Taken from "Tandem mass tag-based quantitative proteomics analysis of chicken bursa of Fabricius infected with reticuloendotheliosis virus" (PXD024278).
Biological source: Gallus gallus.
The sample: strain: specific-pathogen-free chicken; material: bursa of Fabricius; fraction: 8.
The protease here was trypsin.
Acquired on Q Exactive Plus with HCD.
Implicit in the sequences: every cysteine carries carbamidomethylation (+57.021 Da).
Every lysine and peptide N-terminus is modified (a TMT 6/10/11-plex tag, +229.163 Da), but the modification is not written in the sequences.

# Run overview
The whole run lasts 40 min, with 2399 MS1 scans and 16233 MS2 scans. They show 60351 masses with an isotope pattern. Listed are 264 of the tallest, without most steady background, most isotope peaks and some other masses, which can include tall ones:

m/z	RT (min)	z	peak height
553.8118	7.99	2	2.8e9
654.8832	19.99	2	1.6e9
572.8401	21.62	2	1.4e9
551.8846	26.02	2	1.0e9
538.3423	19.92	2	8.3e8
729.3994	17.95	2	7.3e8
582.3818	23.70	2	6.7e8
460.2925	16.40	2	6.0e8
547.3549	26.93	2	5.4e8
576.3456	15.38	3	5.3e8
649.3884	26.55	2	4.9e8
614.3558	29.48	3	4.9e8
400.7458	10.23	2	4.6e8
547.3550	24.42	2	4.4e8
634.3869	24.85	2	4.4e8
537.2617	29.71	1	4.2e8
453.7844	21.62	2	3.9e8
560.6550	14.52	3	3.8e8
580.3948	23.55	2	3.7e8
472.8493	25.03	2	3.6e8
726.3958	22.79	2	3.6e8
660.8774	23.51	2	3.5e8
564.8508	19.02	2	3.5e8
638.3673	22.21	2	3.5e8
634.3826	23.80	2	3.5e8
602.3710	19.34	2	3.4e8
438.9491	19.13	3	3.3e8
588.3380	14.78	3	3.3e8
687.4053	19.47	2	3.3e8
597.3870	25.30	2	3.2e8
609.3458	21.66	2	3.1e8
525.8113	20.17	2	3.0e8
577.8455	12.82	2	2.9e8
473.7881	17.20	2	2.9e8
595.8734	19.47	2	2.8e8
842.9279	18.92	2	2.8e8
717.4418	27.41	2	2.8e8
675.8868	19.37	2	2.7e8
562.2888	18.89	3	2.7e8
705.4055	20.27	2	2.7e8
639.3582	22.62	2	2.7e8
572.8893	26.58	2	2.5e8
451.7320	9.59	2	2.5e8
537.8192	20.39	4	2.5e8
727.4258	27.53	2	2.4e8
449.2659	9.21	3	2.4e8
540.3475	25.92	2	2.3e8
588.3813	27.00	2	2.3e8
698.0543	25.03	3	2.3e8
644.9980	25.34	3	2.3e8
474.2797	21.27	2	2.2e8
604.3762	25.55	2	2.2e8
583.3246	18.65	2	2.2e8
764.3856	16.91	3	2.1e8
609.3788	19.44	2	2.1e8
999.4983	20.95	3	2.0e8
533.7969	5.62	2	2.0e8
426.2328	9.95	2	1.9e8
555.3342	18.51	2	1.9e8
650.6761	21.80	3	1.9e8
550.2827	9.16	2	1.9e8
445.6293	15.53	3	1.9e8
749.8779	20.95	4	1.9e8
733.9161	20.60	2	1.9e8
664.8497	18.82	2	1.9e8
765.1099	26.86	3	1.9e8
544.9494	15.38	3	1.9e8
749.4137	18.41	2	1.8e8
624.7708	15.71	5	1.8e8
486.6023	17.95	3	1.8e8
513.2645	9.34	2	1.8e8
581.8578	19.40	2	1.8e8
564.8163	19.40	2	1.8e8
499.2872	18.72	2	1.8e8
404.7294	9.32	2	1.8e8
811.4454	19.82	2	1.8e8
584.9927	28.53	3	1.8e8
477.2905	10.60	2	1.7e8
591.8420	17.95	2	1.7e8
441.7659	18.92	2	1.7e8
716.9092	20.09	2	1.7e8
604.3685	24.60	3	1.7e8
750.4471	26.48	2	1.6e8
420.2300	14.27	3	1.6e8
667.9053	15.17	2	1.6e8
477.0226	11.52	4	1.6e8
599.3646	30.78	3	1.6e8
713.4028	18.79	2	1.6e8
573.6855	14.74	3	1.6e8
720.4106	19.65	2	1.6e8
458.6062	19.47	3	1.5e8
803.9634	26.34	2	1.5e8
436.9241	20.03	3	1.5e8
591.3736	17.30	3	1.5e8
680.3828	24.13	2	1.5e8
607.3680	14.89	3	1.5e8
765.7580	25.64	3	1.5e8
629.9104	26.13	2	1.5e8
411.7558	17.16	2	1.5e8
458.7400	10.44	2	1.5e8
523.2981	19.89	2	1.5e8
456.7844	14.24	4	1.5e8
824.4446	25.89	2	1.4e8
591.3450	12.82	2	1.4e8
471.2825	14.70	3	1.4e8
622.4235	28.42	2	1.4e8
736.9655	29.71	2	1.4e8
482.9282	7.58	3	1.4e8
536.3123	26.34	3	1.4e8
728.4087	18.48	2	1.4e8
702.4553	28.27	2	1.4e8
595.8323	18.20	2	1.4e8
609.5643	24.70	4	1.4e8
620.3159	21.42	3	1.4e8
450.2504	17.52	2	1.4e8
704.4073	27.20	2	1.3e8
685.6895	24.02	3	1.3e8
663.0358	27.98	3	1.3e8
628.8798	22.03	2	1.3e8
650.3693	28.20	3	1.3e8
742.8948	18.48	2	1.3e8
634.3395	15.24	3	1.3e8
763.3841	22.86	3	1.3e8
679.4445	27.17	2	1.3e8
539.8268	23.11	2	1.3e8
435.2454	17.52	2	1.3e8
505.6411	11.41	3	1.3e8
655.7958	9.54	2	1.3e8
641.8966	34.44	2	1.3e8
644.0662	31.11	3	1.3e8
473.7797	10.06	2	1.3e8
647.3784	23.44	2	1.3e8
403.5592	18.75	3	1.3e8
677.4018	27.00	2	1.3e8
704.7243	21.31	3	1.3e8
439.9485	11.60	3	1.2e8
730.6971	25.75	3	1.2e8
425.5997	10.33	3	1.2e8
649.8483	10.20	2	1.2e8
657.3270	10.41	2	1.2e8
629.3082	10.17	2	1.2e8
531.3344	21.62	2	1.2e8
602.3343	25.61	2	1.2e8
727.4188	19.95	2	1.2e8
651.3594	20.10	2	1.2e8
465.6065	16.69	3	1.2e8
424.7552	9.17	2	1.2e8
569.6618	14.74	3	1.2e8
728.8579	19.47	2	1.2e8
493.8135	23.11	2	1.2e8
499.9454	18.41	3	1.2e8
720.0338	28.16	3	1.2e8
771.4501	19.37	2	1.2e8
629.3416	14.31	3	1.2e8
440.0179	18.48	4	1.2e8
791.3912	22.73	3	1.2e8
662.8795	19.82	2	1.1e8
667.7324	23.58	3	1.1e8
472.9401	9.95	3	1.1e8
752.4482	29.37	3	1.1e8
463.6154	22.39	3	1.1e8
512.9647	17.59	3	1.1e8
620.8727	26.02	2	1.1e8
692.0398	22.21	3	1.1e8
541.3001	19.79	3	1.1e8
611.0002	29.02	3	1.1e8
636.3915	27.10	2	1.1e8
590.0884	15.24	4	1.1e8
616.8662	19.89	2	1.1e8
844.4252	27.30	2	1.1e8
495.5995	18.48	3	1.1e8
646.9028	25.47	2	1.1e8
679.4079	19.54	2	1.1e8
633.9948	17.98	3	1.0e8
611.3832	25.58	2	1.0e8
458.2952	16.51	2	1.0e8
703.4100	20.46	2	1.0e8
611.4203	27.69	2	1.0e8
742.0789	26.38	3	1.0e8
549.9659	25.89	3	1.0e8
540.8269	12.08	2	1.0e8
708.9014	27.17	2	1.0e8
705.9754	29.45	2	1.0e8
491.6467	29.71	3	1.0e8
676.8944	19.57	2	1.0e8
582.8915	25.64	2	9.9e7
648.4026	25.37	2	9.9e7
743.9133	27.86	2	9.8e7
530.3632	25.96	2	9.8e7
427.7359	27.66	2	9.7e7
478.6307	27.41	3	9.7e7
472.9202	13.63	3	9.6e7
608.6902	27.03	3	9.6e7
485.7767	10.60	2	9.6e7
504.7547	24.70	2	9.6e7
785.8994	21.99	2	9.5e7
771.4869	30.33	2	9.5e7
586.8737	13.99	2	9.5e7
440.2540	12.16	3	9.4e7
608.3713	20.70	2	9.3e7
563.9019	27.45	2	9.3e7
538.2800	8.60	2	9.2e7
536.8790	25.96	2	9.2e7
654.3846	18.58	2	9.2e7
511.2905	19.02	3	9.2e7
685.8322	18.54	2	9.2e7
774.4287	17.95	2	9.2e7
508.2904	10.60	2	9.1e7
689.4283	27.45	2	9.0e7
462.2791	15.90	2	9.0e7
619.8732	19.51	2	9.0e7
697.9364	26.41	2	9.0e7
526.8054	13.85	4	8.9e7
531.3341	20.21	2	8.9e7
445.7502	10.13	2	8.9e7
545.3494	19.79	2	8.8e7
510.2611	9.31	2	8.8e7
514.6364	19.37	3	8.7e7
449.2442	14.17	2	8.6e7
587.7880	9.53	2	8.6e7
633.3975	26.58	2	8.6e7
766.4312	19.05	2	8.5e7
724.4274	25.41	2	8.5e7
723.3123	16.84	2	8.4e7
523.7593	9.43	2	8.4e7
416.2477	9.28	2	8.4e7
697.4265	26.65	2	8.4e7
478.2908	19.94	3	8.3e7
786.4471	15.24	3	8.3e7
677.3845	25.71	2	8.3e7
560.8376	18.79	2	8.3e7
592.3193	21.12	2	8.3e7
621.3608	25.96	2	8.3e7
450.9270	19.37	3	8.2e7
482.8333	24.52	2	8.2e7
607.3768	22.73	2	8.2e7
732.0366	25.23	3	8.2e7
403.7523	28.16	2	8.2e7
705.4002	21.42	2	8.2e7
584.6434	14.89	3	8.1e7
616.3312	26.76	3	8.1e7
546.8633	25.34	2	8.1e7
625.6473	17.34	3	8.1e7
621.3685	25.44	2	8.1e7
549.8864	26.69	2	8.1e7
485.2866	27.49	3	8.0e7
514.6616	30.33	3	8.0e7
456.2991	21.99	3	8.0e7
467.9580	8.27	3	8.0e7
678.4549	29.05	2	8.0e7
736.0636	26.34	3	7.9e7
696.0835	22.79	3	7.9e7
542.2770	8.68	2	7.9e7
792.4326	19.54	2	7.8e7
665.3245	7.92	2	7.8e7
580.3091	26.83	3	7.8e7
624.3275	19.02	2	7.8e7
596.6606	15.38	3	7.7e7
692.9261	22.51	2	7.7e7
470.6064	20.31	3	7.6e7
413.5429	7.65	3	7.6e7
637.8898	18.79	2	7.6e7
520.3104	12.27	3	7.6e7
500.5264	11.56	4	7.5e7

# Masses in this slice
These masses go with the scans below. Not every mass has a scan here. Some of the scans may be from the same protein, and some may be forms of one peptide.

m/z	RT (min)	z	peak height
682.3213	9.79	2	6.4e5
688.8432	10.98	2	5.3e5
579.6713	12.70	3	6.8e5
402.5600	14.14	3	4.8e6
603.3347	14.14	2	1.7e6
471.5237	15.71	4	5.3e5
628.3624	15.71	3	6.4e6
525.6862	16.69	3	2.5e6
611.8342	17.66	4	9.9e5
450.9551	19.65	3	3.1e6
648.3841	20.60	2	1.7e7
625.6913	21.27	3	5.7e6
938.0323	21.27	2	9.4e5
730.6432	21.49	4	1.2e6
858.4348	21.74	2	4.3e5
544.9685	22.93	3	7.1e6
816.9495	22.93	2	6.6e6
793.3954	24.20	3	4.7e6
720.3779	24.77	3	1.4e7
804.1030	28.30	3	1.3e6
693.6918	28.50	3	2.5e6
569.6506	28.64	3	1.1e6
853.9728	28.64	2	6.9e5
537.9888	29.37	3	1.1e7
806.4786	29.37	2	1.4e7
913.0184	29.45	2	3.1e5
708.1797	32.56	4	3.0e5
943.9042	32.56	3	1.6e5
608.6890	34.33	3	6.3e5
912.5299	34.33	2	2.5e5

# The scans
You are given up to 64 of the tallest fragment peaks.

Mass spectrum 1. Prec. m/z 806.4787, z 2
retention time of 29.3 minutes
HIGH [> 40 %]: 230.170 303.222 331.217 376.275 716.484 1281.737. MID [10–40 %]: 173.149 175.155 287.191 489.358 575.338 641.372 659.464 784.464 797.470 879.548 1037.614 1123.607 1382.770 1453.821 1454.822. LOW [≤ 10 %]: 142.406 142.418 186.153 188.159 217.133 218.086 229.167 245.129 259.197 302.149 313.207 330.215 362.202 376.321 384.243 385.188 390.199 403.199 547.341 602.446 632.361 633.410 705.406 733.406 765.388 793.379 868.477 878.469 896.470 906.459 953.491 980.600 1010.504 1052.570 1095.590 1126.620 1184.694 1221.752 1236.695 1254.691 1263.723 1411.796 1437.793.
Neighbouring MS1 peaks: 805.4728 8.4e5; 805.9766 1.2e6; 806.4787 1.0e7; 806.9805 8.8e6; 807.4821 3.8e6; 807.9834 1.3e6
Peak identities:
217.133 → PF-28 internal
230.170 → whole tag
245.129 → PF internal
302.149 → PFG internal
303.222 → a(1)
331.217 → b(1)
376.275 → y(1)
403.199 → PFGT internal
489.358 → y(2)
547.341 → a(3)
575.338 → b(3)
602.446 → y(3)
632.361 → b(4)
641.372 → y(10)^2
659.464 → y(4)
716.484 → y(5)
733.406 → b(5)
797.470 → precursor-18^2
868.477 → a(6)
879.548 → y(6)
896.470 → b(6)
953.491 → b(7)
980.600 → y(7)
1010.504 → b(8)
1037.614 → y(8)
1184.694 → y(9)
1263.723 → y(10)-18
1281.737 → y(10)
What it could be:
  TPFGTYGGLLK (very strong)
Protein: Acetyl-CoA acyltransferase 2 (ACAA2, A0A8V0Y9E4)

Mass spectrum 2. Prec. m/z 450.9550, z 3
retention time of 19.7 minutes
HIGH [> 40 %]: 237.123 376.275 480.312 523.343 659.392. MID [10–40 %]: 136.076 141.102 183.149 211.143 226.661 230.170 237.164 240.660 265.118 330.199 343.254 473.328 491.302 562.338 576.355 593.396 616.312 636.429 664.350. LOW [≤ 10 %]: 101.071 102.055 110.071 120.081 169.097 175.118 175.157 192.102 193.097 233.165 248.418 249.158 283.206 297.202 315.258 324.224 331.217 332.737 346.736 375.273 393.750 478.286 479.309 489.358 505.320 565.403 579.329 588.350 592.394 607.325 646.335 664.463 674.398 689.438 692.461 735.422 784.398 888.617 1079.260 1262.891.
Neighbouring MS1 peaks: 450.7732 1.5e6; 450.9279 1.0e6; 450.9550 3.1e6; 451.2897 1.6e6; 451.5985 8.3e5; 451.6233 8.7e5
Peak identities:
110.071 → Imm-H
141.102 → PA-28 internal
169.097 → PA internal
230.170 → whole tag
240.660 → b(2)^2
297.202 → b(3)^2
315.258 → a(1)
330.199 → y(4)^2
343.254 → b(1)
346.736 → b(4)^2
376.275 → y(1)
480.312 → b(2)
491.302 → y(2)
562.338 → y(3)
565.403 → a(3)
593.396 → b(3)
659.392 → y(4)
692.461 → b(4)
What it could be:
  LHLVPADK (very strong)
Protein: MAX gene-associated protein (MGA, A0A8V0ZDP0)

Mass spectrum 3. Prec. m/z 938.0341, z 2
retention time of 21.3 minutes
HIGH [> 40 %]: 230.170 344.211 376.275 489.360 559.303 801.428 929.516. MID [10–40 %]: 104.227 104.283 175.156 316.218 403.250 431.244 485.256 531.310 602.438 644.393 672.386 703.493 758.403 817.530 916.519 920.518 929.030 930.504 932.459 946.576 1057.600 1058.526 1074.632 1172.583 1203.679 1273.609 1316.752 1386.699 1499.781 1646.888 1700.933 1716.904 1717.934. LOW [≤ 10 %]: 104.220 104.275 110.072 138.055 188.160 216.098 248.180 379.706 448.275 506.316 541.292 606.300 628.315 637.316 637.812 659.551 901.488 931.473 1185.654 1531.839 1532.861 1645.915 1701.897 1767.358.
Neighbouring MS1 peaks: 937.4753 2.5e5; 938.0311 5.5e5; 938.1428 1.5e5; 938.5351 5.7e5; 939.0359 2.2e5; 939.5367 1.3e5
Peak identities:
216.098 → SQ internal
230.170 → whole tag
316.218 → a(1)
344.211 → b(1)
376.275 → y(1)
403.250 → a(2)
431.244 → b(2)
489.360 → y(2)
531.310 → a(3)
541.292 → b(3)-18
559.303 → b(3)
602.438 → y(3)
644.393 → a(4)
672.386 → b(4)
703.493 → y(4)
801.428 → b(5)
817.530 → y(5)
929.030 → precursor-18^2
929.516 → precursor-17^2
946.576 → y(6)
1057.600 → y(7)-17
1058.526 → b(7)
1074.632 → y(7)
1172.583 → b(8)
1185.654 → y(8)-18
1203.679 → y(8)
1273.609 → b(9)
1316.752 → y(9)
1386.699 → b(10)
1499.781 → b(11)
1531.839 → y(11)
What it could be:
  NSQLEQENTLLK (very strong)
Protein: TSC22 domain family protein 1 (TSC22D1, Q91012)

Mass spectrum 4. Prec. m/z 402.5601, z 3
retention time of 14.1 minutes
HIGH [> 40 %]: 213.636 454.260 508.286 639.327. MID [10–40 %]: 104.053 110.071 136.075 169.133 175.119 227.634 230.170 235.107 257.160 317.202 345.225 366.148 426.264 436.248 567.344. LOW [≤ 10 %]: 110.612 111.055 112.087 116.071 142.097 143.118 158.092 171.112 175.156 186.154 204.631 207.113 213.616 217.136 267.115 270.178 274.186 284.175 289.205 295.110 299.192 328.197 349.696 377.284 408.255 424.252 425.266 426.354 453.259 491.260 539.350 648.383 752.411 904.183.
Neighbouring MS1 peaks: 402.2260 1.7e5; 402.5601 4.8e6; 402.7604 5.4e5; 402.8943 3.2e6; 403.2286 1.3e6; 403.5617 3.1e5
Peak identities:
104.053 → Imm-M
110.071 → Imm-H
112.087 → Imm-R-17
136.075 → Imm-Y
143.118 → AV-28 internal
158.092 → y(1)-17
171.112 → AV internal
175.119 → y(1)
207.113 → YA-28 internal
227.634 → b(2)^2
230.170 → whole tag
235.107 → YA internal
257.160 → y(2)-17
267.115 → MY-28 internal
274.186 → y(2)
284.175 → b(3)^2
289.205 → a(1)
295.110 → MY internal
317.202 → b(1)
328.197 → y(3)-17
345.225 → y(3)
349.696 → b(4)^2
366.148 → MYA internal
426.264 → a(2)
436.248 → b(2)-18
454.260 → b(2)
491.260 → y(4)-17
508.286 → y(4)
539.350 → a(3)
567.344 → b(3)
639.327 → y(5)
752.411 → y(6)
What it could be:
  SHLMYAVR (very strong)
Protein: TSC22 domain family protein 1 (TSC22D1, Q91012)

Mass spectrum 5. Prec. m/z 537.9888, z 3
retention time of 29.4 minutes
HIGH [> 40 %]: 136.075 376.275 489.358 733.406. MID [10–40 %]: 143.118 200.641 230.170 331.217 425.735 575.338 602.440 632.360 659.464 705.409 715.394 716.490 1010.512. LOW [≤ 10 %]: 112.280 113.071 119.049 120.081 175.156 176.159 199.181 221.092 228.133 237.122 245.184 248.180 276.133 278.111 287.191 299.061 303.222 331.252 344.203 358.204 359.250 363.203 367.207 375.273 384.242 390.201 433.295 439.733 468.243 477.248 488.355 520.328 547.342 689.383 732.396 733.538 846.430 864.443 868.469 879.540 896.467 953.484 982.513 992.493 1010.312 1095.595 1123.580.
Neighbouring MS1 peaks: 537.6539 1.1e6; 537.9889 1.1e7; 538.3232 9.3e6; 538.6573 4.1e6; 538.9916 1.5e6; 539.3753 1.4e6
The same neutral mass as scan 1, at another charge and at about the same time. Recurring here: that scan's b(7), b(8), y(1), y(2), y(3), y(4), y(5) and y(6).
Peak identities:
120.081 → Imm-F
136.075 → Imm-Y
221.092 → YG internal
228.133 → GGL internal
230.170 → whole tag
245.184 → y(2)^2
278.111 → YGG internal
303.222 → a(1)
331.217 → b(1)
359.250 → y(1)-17
376.275 → y(1)
489.358 → y(2)
547.342 → a(3)
575.338 → b(3)
602.440 → y(3)
632.360 → b(4)
659.464 → y(4)
705.409 → a(5)
715.394 → b(5)-18
716.490 → y(5)
733.406 → b(5)
868.469 → a(6)
879.540 → y(6)
896.467 → b(6)
953.484 → b(7)
982.513 → a(8)
992.493 → b(8)-18
1010.512 → b(8)
1095.595 → a(9)
1123.580 → b(9)
What it could be:
  TPFGTYGGLLK (very strong)
Protein: Acetyl-CoA acyltransferase 2 (ACAA2, A0A8V0Y9E4)

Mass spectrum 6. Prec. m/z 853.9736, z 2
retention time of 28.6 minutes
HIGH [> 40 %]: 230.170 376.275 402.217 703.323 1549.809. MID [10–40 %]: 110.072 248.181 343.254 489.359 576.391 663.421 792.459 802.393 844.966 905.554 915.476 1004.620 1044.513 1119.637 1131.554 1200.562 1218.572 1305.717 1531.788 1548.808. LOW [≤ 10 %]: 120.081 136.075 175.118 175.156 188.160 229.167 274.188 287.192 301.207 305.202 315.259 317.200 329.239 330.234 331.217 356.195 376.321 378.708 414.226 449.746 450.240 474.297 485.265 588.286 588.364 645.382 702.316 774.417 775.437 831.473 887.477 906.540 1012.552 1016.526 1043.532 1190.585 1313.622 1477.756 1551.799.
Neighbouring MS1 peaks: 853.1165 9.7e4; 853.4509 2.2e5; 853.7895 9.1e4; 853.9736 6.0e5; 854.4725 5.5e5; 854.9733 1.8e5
Peak identities:
230.170 → whole tag
287.192 → b(1)
376.275 → y(1)
402.217 → b(2)
489.359 → y(2)
576.391 → y(3)
663.421 → y(4)
703.323 → b(4)
775.437 → y(5)-17
792.459 → y(5)
802.393 → b(5)
844.966 → precursor-18^2
887.477 → a(6)
905.554 → y(6)
915.476 → b(6)
1004.620 → y(7)
1016.526 → a(7)
1044.513 → b(7)
1119.637 → y(8)
1131.554 → b(8)
1190.585 → a(9)
1200.562 → b(9)-18
1218.572 → b(9)
1305.717 → y(9)
What it could be:
  GDWDVIESSIK (very strong)
Protein: CD1g molecule (CD1G, A0A8V0XFV3)

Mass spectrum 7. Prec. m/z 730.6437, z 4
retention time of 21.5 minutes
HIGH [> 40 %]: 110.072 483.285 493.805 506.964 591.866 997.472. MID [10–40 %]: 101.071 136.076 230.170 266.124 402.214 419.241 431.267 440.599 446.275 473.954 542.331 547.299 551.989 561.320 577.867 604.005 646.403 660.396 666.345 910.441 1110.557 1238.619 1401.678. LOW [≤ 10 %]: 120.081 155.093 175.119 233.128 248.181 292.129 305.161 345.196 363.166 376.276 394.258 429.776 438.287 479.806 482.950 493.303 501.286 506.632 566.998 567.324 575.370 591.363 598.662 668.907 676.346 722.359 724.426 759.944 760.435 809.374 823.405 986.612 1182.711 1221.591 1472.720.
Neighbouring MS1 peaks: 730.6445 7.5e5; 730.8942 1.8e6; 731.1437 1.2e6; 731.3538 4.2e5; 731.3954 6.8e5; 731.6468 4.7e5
Peak identities:
101.071 → Imm-Q
110.072 → Imm-H
120.081 → Imm-F
136.076 → Imm-Y
175.119 → y(1)
230.170 → whole tag
266.124 → HQ internal
292.129 → YQ internal
305.161 → y(2)-17
363.166 → QAY internal
394.258 → b(3)^2
402.214 → y(3)-17
419.241 → y(3)
429.776 → b(4)^2
440.599 → b(8)^3
483.285 → b(9)^3
493.805 → b(5)^2
506.964 → b(10)^3
542.331 → b(6)^2
547.299 → y(4)
561.320 → b(11)^3
591.866 → b(7)^2
604.005 → b(12)^3
660.396 → b(8)^2
676.346 → y(5)
724.426 → b(9)^2
759.944 → b(10)^2
823.405 → y(6)
910.441 → y(7)
986.612 → b(5)
997.472 → y(8)
1110.557 → y(9)
1221.591 → y(10)-17
1238.619 → y(10)
1401.678 → y(11)
1472.720 → y(12)
What it could be:
  KAEAQPVHQAYQISSFEQPFR (very strong)
Protein: Zinc finger protein 148 (ZNF148, A0A8V0Z7H0)

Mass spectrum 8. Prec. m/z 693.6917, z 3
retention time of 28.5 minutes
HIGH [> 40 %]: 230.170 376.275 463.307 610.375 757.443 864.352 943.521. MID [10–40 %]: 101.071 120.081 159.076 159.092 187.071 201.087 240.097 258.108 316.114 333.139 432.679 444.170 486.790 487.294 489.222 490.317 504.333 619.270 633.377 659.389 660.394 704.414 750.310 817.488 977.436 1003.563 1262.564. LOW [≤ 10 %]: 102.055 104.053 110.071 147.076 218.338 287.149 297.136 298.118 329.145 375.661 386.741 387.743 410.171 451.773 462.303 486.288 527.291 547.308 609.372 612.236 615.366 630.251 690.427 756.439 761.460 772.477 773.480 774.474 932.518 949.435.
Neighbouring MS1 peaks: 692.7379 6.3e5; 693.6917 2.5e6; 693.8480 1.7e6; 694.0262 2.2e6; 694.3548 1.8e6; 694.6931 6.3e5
Peak identities:
101.071 → Imm-Q
102.055 → Imm-E
104.053 → Imm-M
230.170 → whole tag
329.145 → AEQ internal
376.275 → y(1)
504.333 → y(2)
615.366 → y(3)-18
619.270 → b(3)
633.377 → y(3)
704.414 → y(4)
750.310 → b(4)
817.488 → y(5)
864.352 → b(5)
932.518 → y(6)
949.435 → a(6)
977.436 → b(6)
1003.563 → y(7)
1262.564 → b(9)
What it could be:
  DCNMNLVADIAEQK (very strong)
Protein: FAS-associated death domain protein (FADD, F1NKQ7)

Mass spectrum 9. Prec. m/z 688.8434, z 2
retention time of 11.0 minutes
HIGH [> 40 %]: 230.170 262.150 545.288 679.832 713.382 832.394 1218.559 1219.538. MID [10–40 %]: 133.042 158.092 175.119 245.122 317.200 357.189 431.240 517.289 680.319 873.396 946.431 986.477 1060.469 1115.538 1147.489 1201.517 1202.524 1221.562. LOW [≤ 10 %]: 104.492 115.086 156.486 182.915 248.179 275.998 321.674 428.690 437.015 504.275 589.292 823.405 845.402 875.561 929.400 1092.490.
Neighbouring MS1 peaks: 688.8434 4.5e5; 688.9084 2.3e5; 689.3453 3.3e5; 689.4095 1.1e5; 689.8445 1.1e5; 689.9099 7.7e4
Peak identities:
133.042 → Imm-C(cam)
158.092 → y(1)-17
175.119 → y(1)
230.170 → whole tag
245.122 → y(2)-17
262.150 → y(2)
317.200 → b(1)
431.240 → b(2)
504.275 → y(4)
517.289 → a(3)
545.288 → b(3)
679.832 → precursor-18^2
680.319 → precursor-17^2
713.382 → b(5)
832.394 → y(7)
873.396 → b(6)
929.400 → y(8)-17
946.431 → y(8)
986.477 → b(7)
1060.469 → y(9)
1115.538 → b(8)
What it could be:
  SNNPACLESR (very strong)
Protein: Tripartite motif containing 47 (TRIM47, A0A8V1ANT4)

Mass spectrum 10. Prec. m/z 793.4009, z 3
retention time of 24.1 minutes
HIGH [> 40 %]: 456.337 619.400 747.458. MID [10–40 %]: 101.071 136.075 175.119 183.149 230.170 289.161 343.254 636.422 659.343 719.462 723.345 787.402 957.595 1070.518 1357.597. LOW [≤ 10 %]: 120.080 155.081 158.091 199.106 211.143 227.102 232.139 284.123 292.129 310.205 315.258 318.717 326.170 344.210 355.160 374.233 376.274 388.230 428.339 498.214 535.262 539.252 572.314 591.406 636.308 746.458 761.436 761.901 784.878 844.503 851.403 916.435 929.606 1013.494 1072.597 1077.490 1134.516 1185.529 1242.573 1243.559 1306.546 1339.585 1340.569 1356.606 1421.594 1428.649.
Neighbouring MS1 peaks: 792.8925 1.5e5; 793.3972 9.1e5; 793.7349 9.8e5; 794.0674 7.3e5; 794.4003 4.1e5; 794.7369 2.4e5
Peak identities:
101.071 → Imm-Q
136.075 → Imm-Y
155.081 → GP internal
158.091 → y(1)-17
175.119 → y(1)
183.149 → PI-28 internal
199.106 → PE-28 internal
211.143 → PI internal
227.102 → PE internal
230.170 → whole tag
232.139 → y(2)
284.123 → GPE internal
289.161 → y(3)
292.129 → YQ internal
315.258 → a(1)
326.170 → PIN(+0.98) internal
343.254 → b(1)
355.160 → PEQ internal
388.230 → y(4)
428.339 → a(2)
456.337 → b(2)
535.262 → y(5)
539.252 → y(10)^2
572.314 → y(6)-64
591.406 → a(3)
619.400 → b(3)
636.308 → y(6)
659.343 → y(7)-64
719.462 → a(4)
723.345 → y(7)
747.458 → b(4)
787.402 → precursor-18^3
844.503 → b(5)
851.403 → y(8)
929.606 → a(6)
957.595 → b(6)
1013.494 → y(10)-64
1070.518 → y(11)-64
1077.490 → y(10)
1134.516 → y(11)
1242.573 → y(13)-64
1357.597 → y(14)-64
1421.594 → y(14)
What it could be:
  IIYQPIN(+0.98)GDGPEQSTM(+15.99)VGGR (strong)
Protein: Collagen alpha-1(XII) chain (COL12A1, P13944)

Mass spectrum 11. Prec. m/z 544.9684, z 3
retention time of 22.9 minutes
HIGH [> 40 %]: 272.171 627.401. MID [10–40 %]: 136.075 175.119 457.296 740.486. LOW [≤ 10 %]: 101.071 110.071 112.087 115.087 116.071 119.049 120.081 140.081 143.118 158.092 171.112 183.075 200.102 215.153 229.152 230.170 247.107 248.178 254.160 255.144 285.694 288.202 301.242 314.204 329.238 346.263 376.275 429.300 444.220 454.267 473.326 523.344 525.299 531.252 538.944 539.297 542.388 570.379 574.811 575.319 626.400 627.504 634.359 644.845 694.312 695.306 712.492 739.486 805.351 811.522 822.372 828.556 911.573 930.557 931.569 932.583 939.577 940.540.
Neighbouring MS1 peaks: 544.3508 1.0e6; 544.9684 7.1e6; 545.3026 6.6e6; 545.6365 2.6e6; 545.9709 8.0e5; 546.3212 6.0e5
Peak identities:
101.071 → Imm-Q
112.087 → Imm-R-17
136.075 → Imm-Y
143.118 → IG-28 internal
158.092 → y(1)-17
171.112 → IG internal
175.119 → y(1)
200.102 → AQ internal
230.170 → whole tag
254.160 → y(2)-18
255.144 → y(2)-17
272.171 → y(2)
301.242 → a(1)
329.238 → b(1)
429.300 → a(2)
444.220 → y(4)
457.296 → b(2)
531.252 → y(5)
539.297 → precursor-17^3
542.388 → a(3)
570.379 → b(3)
627.401 → b(4)
694.312 → y(6)
712.492 → a(5)
740.486 → b(5)
805.351 → y(7)-17
811.522 → b(6)
822.372 → y(7)
939.577 → b(7)
What it could be:
  VQIGLAQYSGDPR (very strong)
Protein: Collagen alpha-1(XII) chain (COL12A1, P13944)

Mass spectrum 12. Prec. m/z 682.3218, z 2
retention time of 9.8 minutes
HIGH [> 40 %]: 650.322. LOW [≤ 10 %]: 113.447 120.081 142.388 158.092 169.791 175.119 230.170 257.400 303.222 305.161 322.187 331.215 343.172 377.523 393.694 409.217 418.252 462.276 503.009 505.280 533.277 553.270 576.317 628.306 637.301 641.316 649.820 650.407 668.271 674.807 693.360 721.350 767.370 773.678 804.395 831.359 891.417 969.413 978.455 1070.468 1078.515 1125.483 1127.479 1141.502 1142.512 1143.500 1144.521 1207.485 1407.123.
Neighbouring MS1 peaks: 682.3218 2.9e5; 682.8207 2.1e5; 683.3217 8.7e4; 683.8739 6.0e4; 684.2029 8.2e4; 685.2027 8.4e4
Peak identities:
120.081 → Imm-F
158.092 → y(1)-17
175.119 → y(1)
230.170 → whole tag
303.222 → a(1)
305.161 → y(2)-17
322.187 → y(2)
331.215 → b(1)
409.217 → y(3)
418.252 → b(2)
505.280 → a(3)
533.277 → b(3)
650.322 → precursor-64^2
693.360 → a(5)
721.350 → b(5)
767.370 → y(7)-64
804.395 → b(6)-64
831.359 → y(7)
891.417 → b(7)-64
978.455 → b(8)-64
What it could be:
  TSDSTM(+15.99)SSFR (strong)
Protein: Collagen alpha-1(XII) chain (COL12A1, P13944)

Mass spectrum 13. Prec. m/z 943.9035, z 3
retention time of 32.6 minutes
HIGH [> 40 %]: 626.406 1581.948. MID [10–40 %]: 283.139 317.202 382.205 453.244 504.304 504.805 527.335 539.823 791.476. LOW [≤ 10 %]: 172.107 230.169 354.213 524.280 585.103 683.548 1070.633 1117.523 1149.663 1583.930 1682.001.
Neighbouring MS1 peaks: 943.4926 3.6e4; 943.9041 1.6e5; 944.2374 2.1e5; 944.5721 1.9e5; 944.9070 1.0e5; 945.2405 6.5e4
Peak identities:
230.169 → whole tag
283.139 → PGQ internal
317.202 → b(1)
382.205 → VPGQ internal
453.244 → PGQVA internal
524.280 → PGQVAA internal
527.335 → b(3)
626.406 → b(4)
791.476 → y(12)^2
1070.633 → y(7)
1149.663 → b(10)
1581.948 → y(12)
What it could be:
  SPLVPGQVAAVPSTLLQAELKPR (strong)
Protein: MAX gene-associated protein (MGA, A0A8V0ZDP0)

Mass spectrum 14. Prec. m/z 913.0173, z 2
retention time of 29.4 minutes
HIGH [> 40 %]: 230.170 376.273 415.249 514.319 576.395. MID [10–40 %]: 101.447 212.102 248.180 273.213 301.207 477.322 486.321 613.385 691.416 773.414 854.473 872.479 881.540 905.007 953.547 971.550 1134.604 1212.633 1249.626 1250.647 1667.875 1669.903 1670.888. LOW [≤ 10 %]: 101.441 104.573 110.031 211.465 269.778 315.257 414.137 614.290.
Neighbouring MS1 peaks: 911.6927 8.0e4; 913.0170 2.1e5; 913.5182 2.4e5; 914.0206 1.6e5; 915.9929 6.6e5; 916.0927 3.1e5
Peak identities:
230.170 → whole tag
273.213 → a(1)
301.207 → b(1)
376.273 → y(1)
415.249 → b(2)
477.322 → y(2)
486.321 → a(3)
514.319 → b(3)
576.395 → y(3)
613.385 → b(4)
691.416 → y(4)
773.414 → b(5)
854.473 → y(5)
872.479 → b(6)
953.547 → y(6)
971.550 → b(7)
1134.604 → b(8)
1212.633 → y(8)
1249.626 → b(9)
What it could be:
  ANVVCVVYDVTK (very strong)
Protein: Mitochondrial Rho GTPase 2 (RHOT2, Q5ZM83)

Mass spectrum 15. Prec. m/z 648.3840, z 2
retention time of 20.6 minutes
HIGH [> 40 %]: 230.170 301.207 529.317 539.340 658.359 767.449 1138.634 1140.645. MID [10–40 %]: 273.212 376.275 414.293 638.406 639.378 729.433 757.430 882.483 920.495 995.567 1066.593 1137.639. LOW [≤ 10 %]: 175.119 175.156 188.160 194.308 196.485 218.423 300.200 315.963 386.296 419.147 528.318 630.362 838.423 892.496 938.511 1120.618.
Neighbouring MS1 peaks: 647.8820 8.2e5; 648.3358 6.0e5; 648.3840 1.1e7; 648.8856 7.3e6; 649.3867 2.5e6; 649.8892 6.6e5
Peak identities:
230.170 → whole tag
273.212 → a(1)
301.207 → b(1)
376.275 → y(1)
386.296 → a(2)
414.293 → b(2)
529.317 → b(3)
539.340 → y(2)
630.362 → a(4)
638.406 → y(3)
639.378 → precursor-18^2
658.359 → b(4)
729.433 → a(5)
757.430 → b(5)
767.449 → y(4)
882.483 → y(5)
892.496 → a(6)
920.495 → b(6)
995.567 → y(6)
What it could be:
  ALDEVYK (weak)
  ADLEVYK (very weak)

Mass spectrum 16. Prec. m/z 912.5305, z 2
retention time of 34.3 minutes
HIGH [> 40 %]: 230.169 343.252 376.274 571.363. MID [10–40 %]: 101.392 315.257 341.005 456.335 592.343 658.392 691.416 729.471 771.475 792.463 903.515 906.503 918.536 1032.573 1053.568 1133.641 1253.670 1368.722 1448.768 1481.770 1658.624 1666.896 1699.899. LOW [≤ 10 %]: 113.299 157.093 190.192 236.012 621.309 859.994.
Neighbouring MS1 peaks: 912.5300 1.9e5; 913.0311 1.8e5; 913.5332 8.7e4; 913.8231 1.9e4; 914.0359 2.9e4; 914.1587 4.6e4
Peak identities:
230.169 → whole tag
315.257 → a(1)
343.252 → b(1)
376.274 → y(1)
456.335 → b(2)
571.363 → b(3)
592.343 → y(3)
658.392 → b(4)
691.416 → y(4)
771.475 → b(5)
792.463 → y(5)
903.515 → precursor-18^2
906.503 → y(6)
918.536 → b(6)
1032.573 → b(7)
1053.568 → y(7)
1133.641 → b(8)
1253.670 → y(9)
1368.722 → y(10)
1448.768 → b(11)
1481.770 → y(11)
What it could be:
  IIDSLFNTVTDK (very strong)
Protein: UDP-glucose 6-dehydrogenase (UGDH, Q5F3T9)

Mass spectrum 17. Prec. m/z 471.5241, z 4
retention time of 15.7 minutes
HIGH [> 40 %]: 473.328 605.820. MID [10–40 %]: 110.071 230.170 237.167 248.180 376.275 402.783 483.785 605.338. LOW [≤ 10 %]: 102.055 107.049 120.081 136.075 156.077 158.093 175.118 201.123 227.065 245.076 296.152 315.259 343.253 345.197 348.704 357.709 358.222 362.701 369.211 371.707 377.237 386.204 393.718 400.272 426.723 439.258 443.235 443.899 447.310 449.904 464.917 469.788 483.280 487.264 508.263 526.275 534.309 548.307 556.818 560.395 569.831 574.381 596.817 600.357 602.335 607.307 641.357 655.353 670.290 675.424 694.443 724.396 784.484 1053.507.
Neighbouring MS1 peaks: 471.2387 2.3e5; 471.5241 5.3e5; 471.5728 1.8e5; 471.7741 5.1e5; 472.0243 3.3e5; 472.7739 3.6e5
Peak identities:
102.055 → Imm-E
136.075 → Imm-Y
201.123 → VT internal
227.065 → ED-18 internal
230.170 → whole tag
237.167 → y(2)^2
245.076 → ED internal
345.197 → b(1)
376.275 → y(1)
473.328 → y(2)
483.785 → b(4)^2
508.263 → b(2)
548.307 → b(5)^2
574.381 → y(3)
596.817 → b(6)-18^2
602.335 → KED internal
605.820 → b(6)^2
655.353 → b(7)^2
What it could be:
  DYTKEDVTPK (very strong)
Protein: Legumain (LGMN, A0A8V0YSF6)

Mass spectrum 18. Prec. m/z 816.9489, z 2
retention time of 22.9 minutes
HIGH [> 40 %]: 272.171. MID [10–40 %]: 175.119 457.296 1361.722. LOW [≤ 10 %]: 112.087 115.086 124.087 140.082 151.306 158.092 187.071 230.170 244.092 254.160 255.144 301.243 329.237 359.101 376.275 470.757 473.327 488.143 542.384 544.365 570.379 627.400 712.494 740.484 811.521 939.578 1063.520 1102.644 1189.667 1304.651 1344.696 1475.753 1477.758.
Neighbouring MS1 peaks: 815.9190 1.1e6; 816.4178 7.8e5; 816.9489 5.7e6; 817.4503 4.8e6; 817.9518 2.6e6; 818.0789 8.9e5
The same neutral mass as scan 11, at another charge and at about the same time. The peaks in common include scan 11's b(2), b(3), b(4), b(5), b(6), b(7), y(1) and y(2).
Peak identities:
112.087 → Imm-R-17
158.092 → y(1)-17
175.119 → y(1)
230.170 → whole tag
254.160 → y(2)-18
255.144 → y(2)-17
272.171 → y(2)
301.243 → a(1)
329.237 → b(1)
457.296 → b(2)
542.384 → a(3)
570.379 → b(3)
627.400 → b(4)
712.494 → a(5)
740.484 → b(5)
811.521 → b(6)
939.578 → b(7)
1063.520 → y(10)
1102.644 → b(8)
1189.667 → b(9)
1304.651 → y(12)
1344.696 → b(11)-17
1361.722 → b(11)
What it could be:
  VQIGLAQYSGDPR (very strong)
Protein: Collagen alpha-1(XII) chain (COL12A1, P13944)

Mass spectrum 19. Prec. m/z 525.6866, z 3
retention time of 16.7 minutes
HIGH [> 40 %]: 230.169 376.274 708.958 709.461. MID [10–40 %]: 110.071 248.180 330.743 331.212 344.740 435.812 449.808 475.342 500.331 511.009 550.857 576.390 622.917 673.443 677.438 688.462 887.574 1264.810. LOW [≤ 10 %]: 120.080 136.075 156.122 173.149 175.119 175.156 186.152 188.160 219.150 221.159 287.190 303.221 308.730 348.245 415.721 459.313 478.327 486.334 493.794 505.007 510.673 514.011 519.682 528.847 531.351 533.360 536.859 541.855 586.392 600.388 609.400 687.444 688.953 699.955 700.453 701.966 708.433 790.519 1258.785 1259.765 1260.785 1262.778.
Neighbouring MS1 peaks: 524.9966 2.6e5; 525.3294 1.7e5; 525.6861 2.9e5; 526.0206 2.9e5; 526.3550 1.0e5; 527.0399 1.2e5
Peak identities:
230.169 → whole tag
303.221 → a(1)
344.740 → b(2)^2
376.274 → y(1)
449.808 → b(4)^2
475.342 → y(2)
500.331 → b(5)^2
519.682 → precursor-18^3
541.855 → b(6)-18^2
550.857 → b(6)^2
576.390 → y(3)
600.388 → b(7)^2
622.917 → y(7)^2
677.438 → y(4)
790.519 → y(5)
887.574 → y(6)
What it could be:
  TKPLTTVK (very strong)
Protein: Collagen alpha-1(XII) chain (COL12A1, P13944)

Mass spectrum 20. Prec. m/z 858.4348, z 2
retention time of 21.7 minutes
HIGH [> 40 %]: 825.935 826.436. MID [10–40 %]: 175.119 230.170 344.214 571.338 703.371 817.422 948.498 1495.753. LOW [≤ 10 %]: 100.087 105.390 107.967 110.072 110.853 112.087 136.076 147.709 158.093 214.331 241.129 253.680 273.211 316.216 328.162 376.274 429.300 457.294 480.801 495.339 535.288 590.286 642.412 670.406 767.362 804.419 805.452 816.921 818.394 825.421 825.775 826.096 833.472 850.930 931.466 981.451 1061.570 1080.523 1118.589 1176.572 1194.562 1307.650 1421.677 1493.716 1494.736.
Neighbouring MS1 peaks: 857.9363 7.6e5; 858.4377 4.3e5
Peak identities:
112.087 → Imm-R-17
136.076 → Imm-Y
158.093 → y(1)-17
175.119 → y(1)
230.170 → whole tag
316.216 → a(1)
344.214 → b(1)
429.300 → a(2)
457.294 → b(2)
571.338 → b(3)
590.286 → y(6)-64
642.412 → a(4)
670.406 → b(4)
703.371 → y(7)-64
767.362 → y(7)
818.394 → y(8)-64
825.935 → precursor-64^2
826.436 → precursor-64^2 isotope
833.472 → b(5)
931.466 → b(6)-17
948.498 → b(6)
1061.570 → b(7)
1080.523 → y(10)-64
1118.589 → b(8)
1307.650 → y(12)-64
What it could be:
  NLNVYDIGSTSM(+15.99)R as its M+1 isotope (very strong)
Protein: Collagen alpha-1(XII) chain (COL12A1, P13944)

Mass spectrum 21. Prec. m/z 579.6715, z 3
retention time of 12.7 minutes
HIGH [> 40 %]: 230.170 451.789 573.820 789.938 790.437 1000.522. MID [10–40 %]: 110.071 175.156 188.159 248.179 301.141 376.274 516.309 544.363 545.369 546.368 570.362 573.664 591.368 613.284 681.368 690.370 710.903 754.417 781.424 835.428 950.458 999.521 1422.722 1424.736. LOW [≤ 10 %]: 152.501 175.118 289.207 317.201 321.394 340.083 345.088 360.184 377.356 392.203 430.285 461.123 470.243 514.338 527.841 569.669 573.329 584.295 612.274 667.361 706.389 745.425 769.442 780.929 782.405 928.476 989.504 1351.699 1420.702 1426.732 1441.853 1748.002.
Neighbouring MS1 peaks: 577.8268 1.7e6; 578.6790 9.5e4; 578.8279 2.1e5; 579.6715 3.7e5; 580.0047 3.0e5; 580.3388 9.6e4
Peak identities:
230.170 → whole tag
289.207 → a(1)
317.201 → b(1)
376.274 → y(1)
430.285 → b(2)
451.789 → b(4)^2
516.309 → b(5)^2
573.664 → precursor-18^3
573.820 → b(6)^2
591.368 → y(3)
681.368 → b(8)^2
706.389 → y(4)
710.903 → y(8)^2
835.428 → y(5)
950.458 → y(6)
What it could be:
  SLKDEDSQK (very strong)
Protein: Chromodomain helicase DNA binding protein 9 (CHD9, A0A8V0ZM70)

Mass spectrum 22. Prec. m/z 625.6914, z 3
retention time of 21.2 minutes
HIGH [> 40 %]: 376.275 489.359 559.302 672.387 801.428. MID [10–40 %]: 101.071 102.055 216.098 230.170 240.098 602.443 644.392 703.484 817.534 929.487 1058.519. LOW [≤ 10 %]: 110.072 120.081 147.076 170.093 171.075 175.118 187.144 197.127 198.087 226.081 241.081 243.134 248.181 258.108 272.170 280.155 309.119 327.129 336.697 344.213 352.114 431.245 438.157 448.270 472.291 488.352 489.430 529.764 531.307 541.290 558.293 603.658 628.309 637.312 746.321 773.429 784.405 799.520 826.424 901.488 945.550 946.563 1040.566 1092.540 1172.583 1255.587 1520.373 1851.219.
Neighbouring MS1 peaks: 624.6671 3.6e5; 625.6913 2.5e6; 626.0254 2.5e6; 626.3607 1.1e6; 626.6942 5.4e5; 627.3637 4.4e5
Same neutral mass as scan 3, in a different charge state and at about the same time. Recurring here: that scan's b(4), b(5), b(8), y(1), y(2), y(3), y(4) and y(5).
Peak identities:
101.071 → Imm-Q
102.055 → Imm-E
198.087 → SQ-18 internal
216.098 → SQ internal
230.170 → whole tag
240.098 → EQ-18 internal
243.134 → LE internal
258.108 → EQ internal
344.213 → b(1)
376.275 → y(1)
431.245 → b(2)
489.359 → y(2)
531.307 → a(3)
541.290 → b(3)-18
559.302 → b(3)
602.443 → y(3)
644.392 → a(4)
672.387 → b(4)
703.484 → y(4)
773.429 → a(5)
784.405 → b(5)-17
799.520 → y(5)-18
801.428 → b(5)
817.534 → y(5)
901.488 → a(6)
929.487 → b(6)
1172.583 → b(8)
What it could be:
  NSQLEQENTLLK (very strong)
Protein: TSC22 domain family protein 1 (TSC22D1, Q91012)

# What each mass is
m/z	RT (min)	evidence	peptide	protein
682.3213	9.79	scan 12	TSDSTM(+15.99)SSFR	COL12A1
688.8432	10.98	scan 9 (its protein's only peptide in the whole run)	SNNPACLESR	TRIM47 (rests on one peptide)
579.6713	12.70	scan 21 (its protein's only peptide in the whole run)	SLKDEDSQK	CHD9 (rests on one peptide)
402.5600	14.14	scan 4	SHLMYAVR	TSC22D1
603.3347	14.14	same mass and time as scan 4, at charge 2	SHLMYAVR	TSC22D1
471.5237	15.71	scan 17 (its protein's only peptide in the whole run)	DYTKEDVTPK	LGMN (rests on one peptide)
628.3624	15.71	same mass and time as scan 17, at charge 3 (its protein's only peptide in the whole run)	DYTKEDVTPK	LGMN (rests on one peptide)
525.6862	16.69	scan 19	TKPLTTVK	COL12A1
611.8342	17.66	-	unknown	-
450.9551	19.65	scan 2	LHLVPADK	MGA
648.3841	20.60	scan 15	ALDEVYK (only a guess)	-
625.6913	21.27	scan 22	NSQLEQENTLLK	TSC22D1
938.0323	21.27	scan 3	NSQLEQENTLLK	TSC22D1
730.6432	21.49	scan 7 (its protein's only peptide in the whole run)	KAEAQPVHQAYQISSFEQPFR	ZNF148 (rests on one peptide)
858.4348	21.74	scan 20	NLNVYDIGSTSM(+15.99)R as its M+1 isotope	COL12A1
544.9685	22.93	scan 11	VQIGLAQYSGDPR	COL12A1
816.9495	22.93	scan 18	VQIGLAQYSGDPR	COL12A1
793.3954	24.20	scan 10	IIYQPIN(+0.98)GDGPEQSTM(+15.99)VGGR	COL12A1
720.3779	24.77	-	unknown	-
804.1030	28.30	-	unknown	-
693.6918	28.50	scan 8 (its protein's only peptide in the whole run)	DCNMNLVADIAEQK	FADD (rests on one peptide)
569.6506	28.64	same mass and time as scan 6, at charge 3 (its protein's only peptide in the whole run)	GDWDVIESSIK	CD1G (rests on one peptide)
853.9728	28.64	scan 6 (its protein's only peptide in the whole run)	GDWDVIESSIK	CD1G (rests on one peptide)
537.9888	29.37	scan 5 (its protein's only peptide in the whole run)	TPFGTYGGLLK	ACAA2 (rests on one peptide)
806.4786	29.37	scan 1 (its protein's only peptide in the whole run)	TPFGTYGGLLK	ACAA2 (rests on one peptide)
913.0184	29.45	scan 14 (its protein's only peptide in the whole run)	ANVVCVVYDVTK	RHOT2 (rests on one peptide)
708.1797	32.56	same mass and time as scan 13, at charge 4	SPLVPGQVAAVPSTLLQAELKPR	MGA
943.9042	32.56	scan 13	SPLVPGQVAAVPSTLLQAELKPR	MGA
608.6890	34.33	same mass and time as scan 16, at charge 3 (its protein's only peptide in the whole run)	IIDSLFNTVTDK	UGDH (rests on one peptide)
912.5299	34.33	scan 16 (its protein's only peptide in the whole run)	IIDSLFNTVTDK	UGDH (rests on one peptide)

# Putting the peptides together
- Scans 2 and 13: 2 peptides of MAX gene-associated protein (MGA, A0A8V0ZDP0). These scans cover residues 204-211 and 2715-2737 of its 3228 residues.
- Scans 3, 4 and 22: 2 peptides of TSC22 domain family protein 1 (TSC22D1, Q91012). These scans cover residues 960-967 and 984-995 of its 1040 residues.
- Scans 10, 11, 12, 18, 19 and 20: 5 peptides of Collagen alpha-1(XII) chain (COL12A1, P13944). These scans cover residues 1095-1104, 1236-1248, 1480-1492, 1789-1808 and 1845-1852 of its 3124 residues.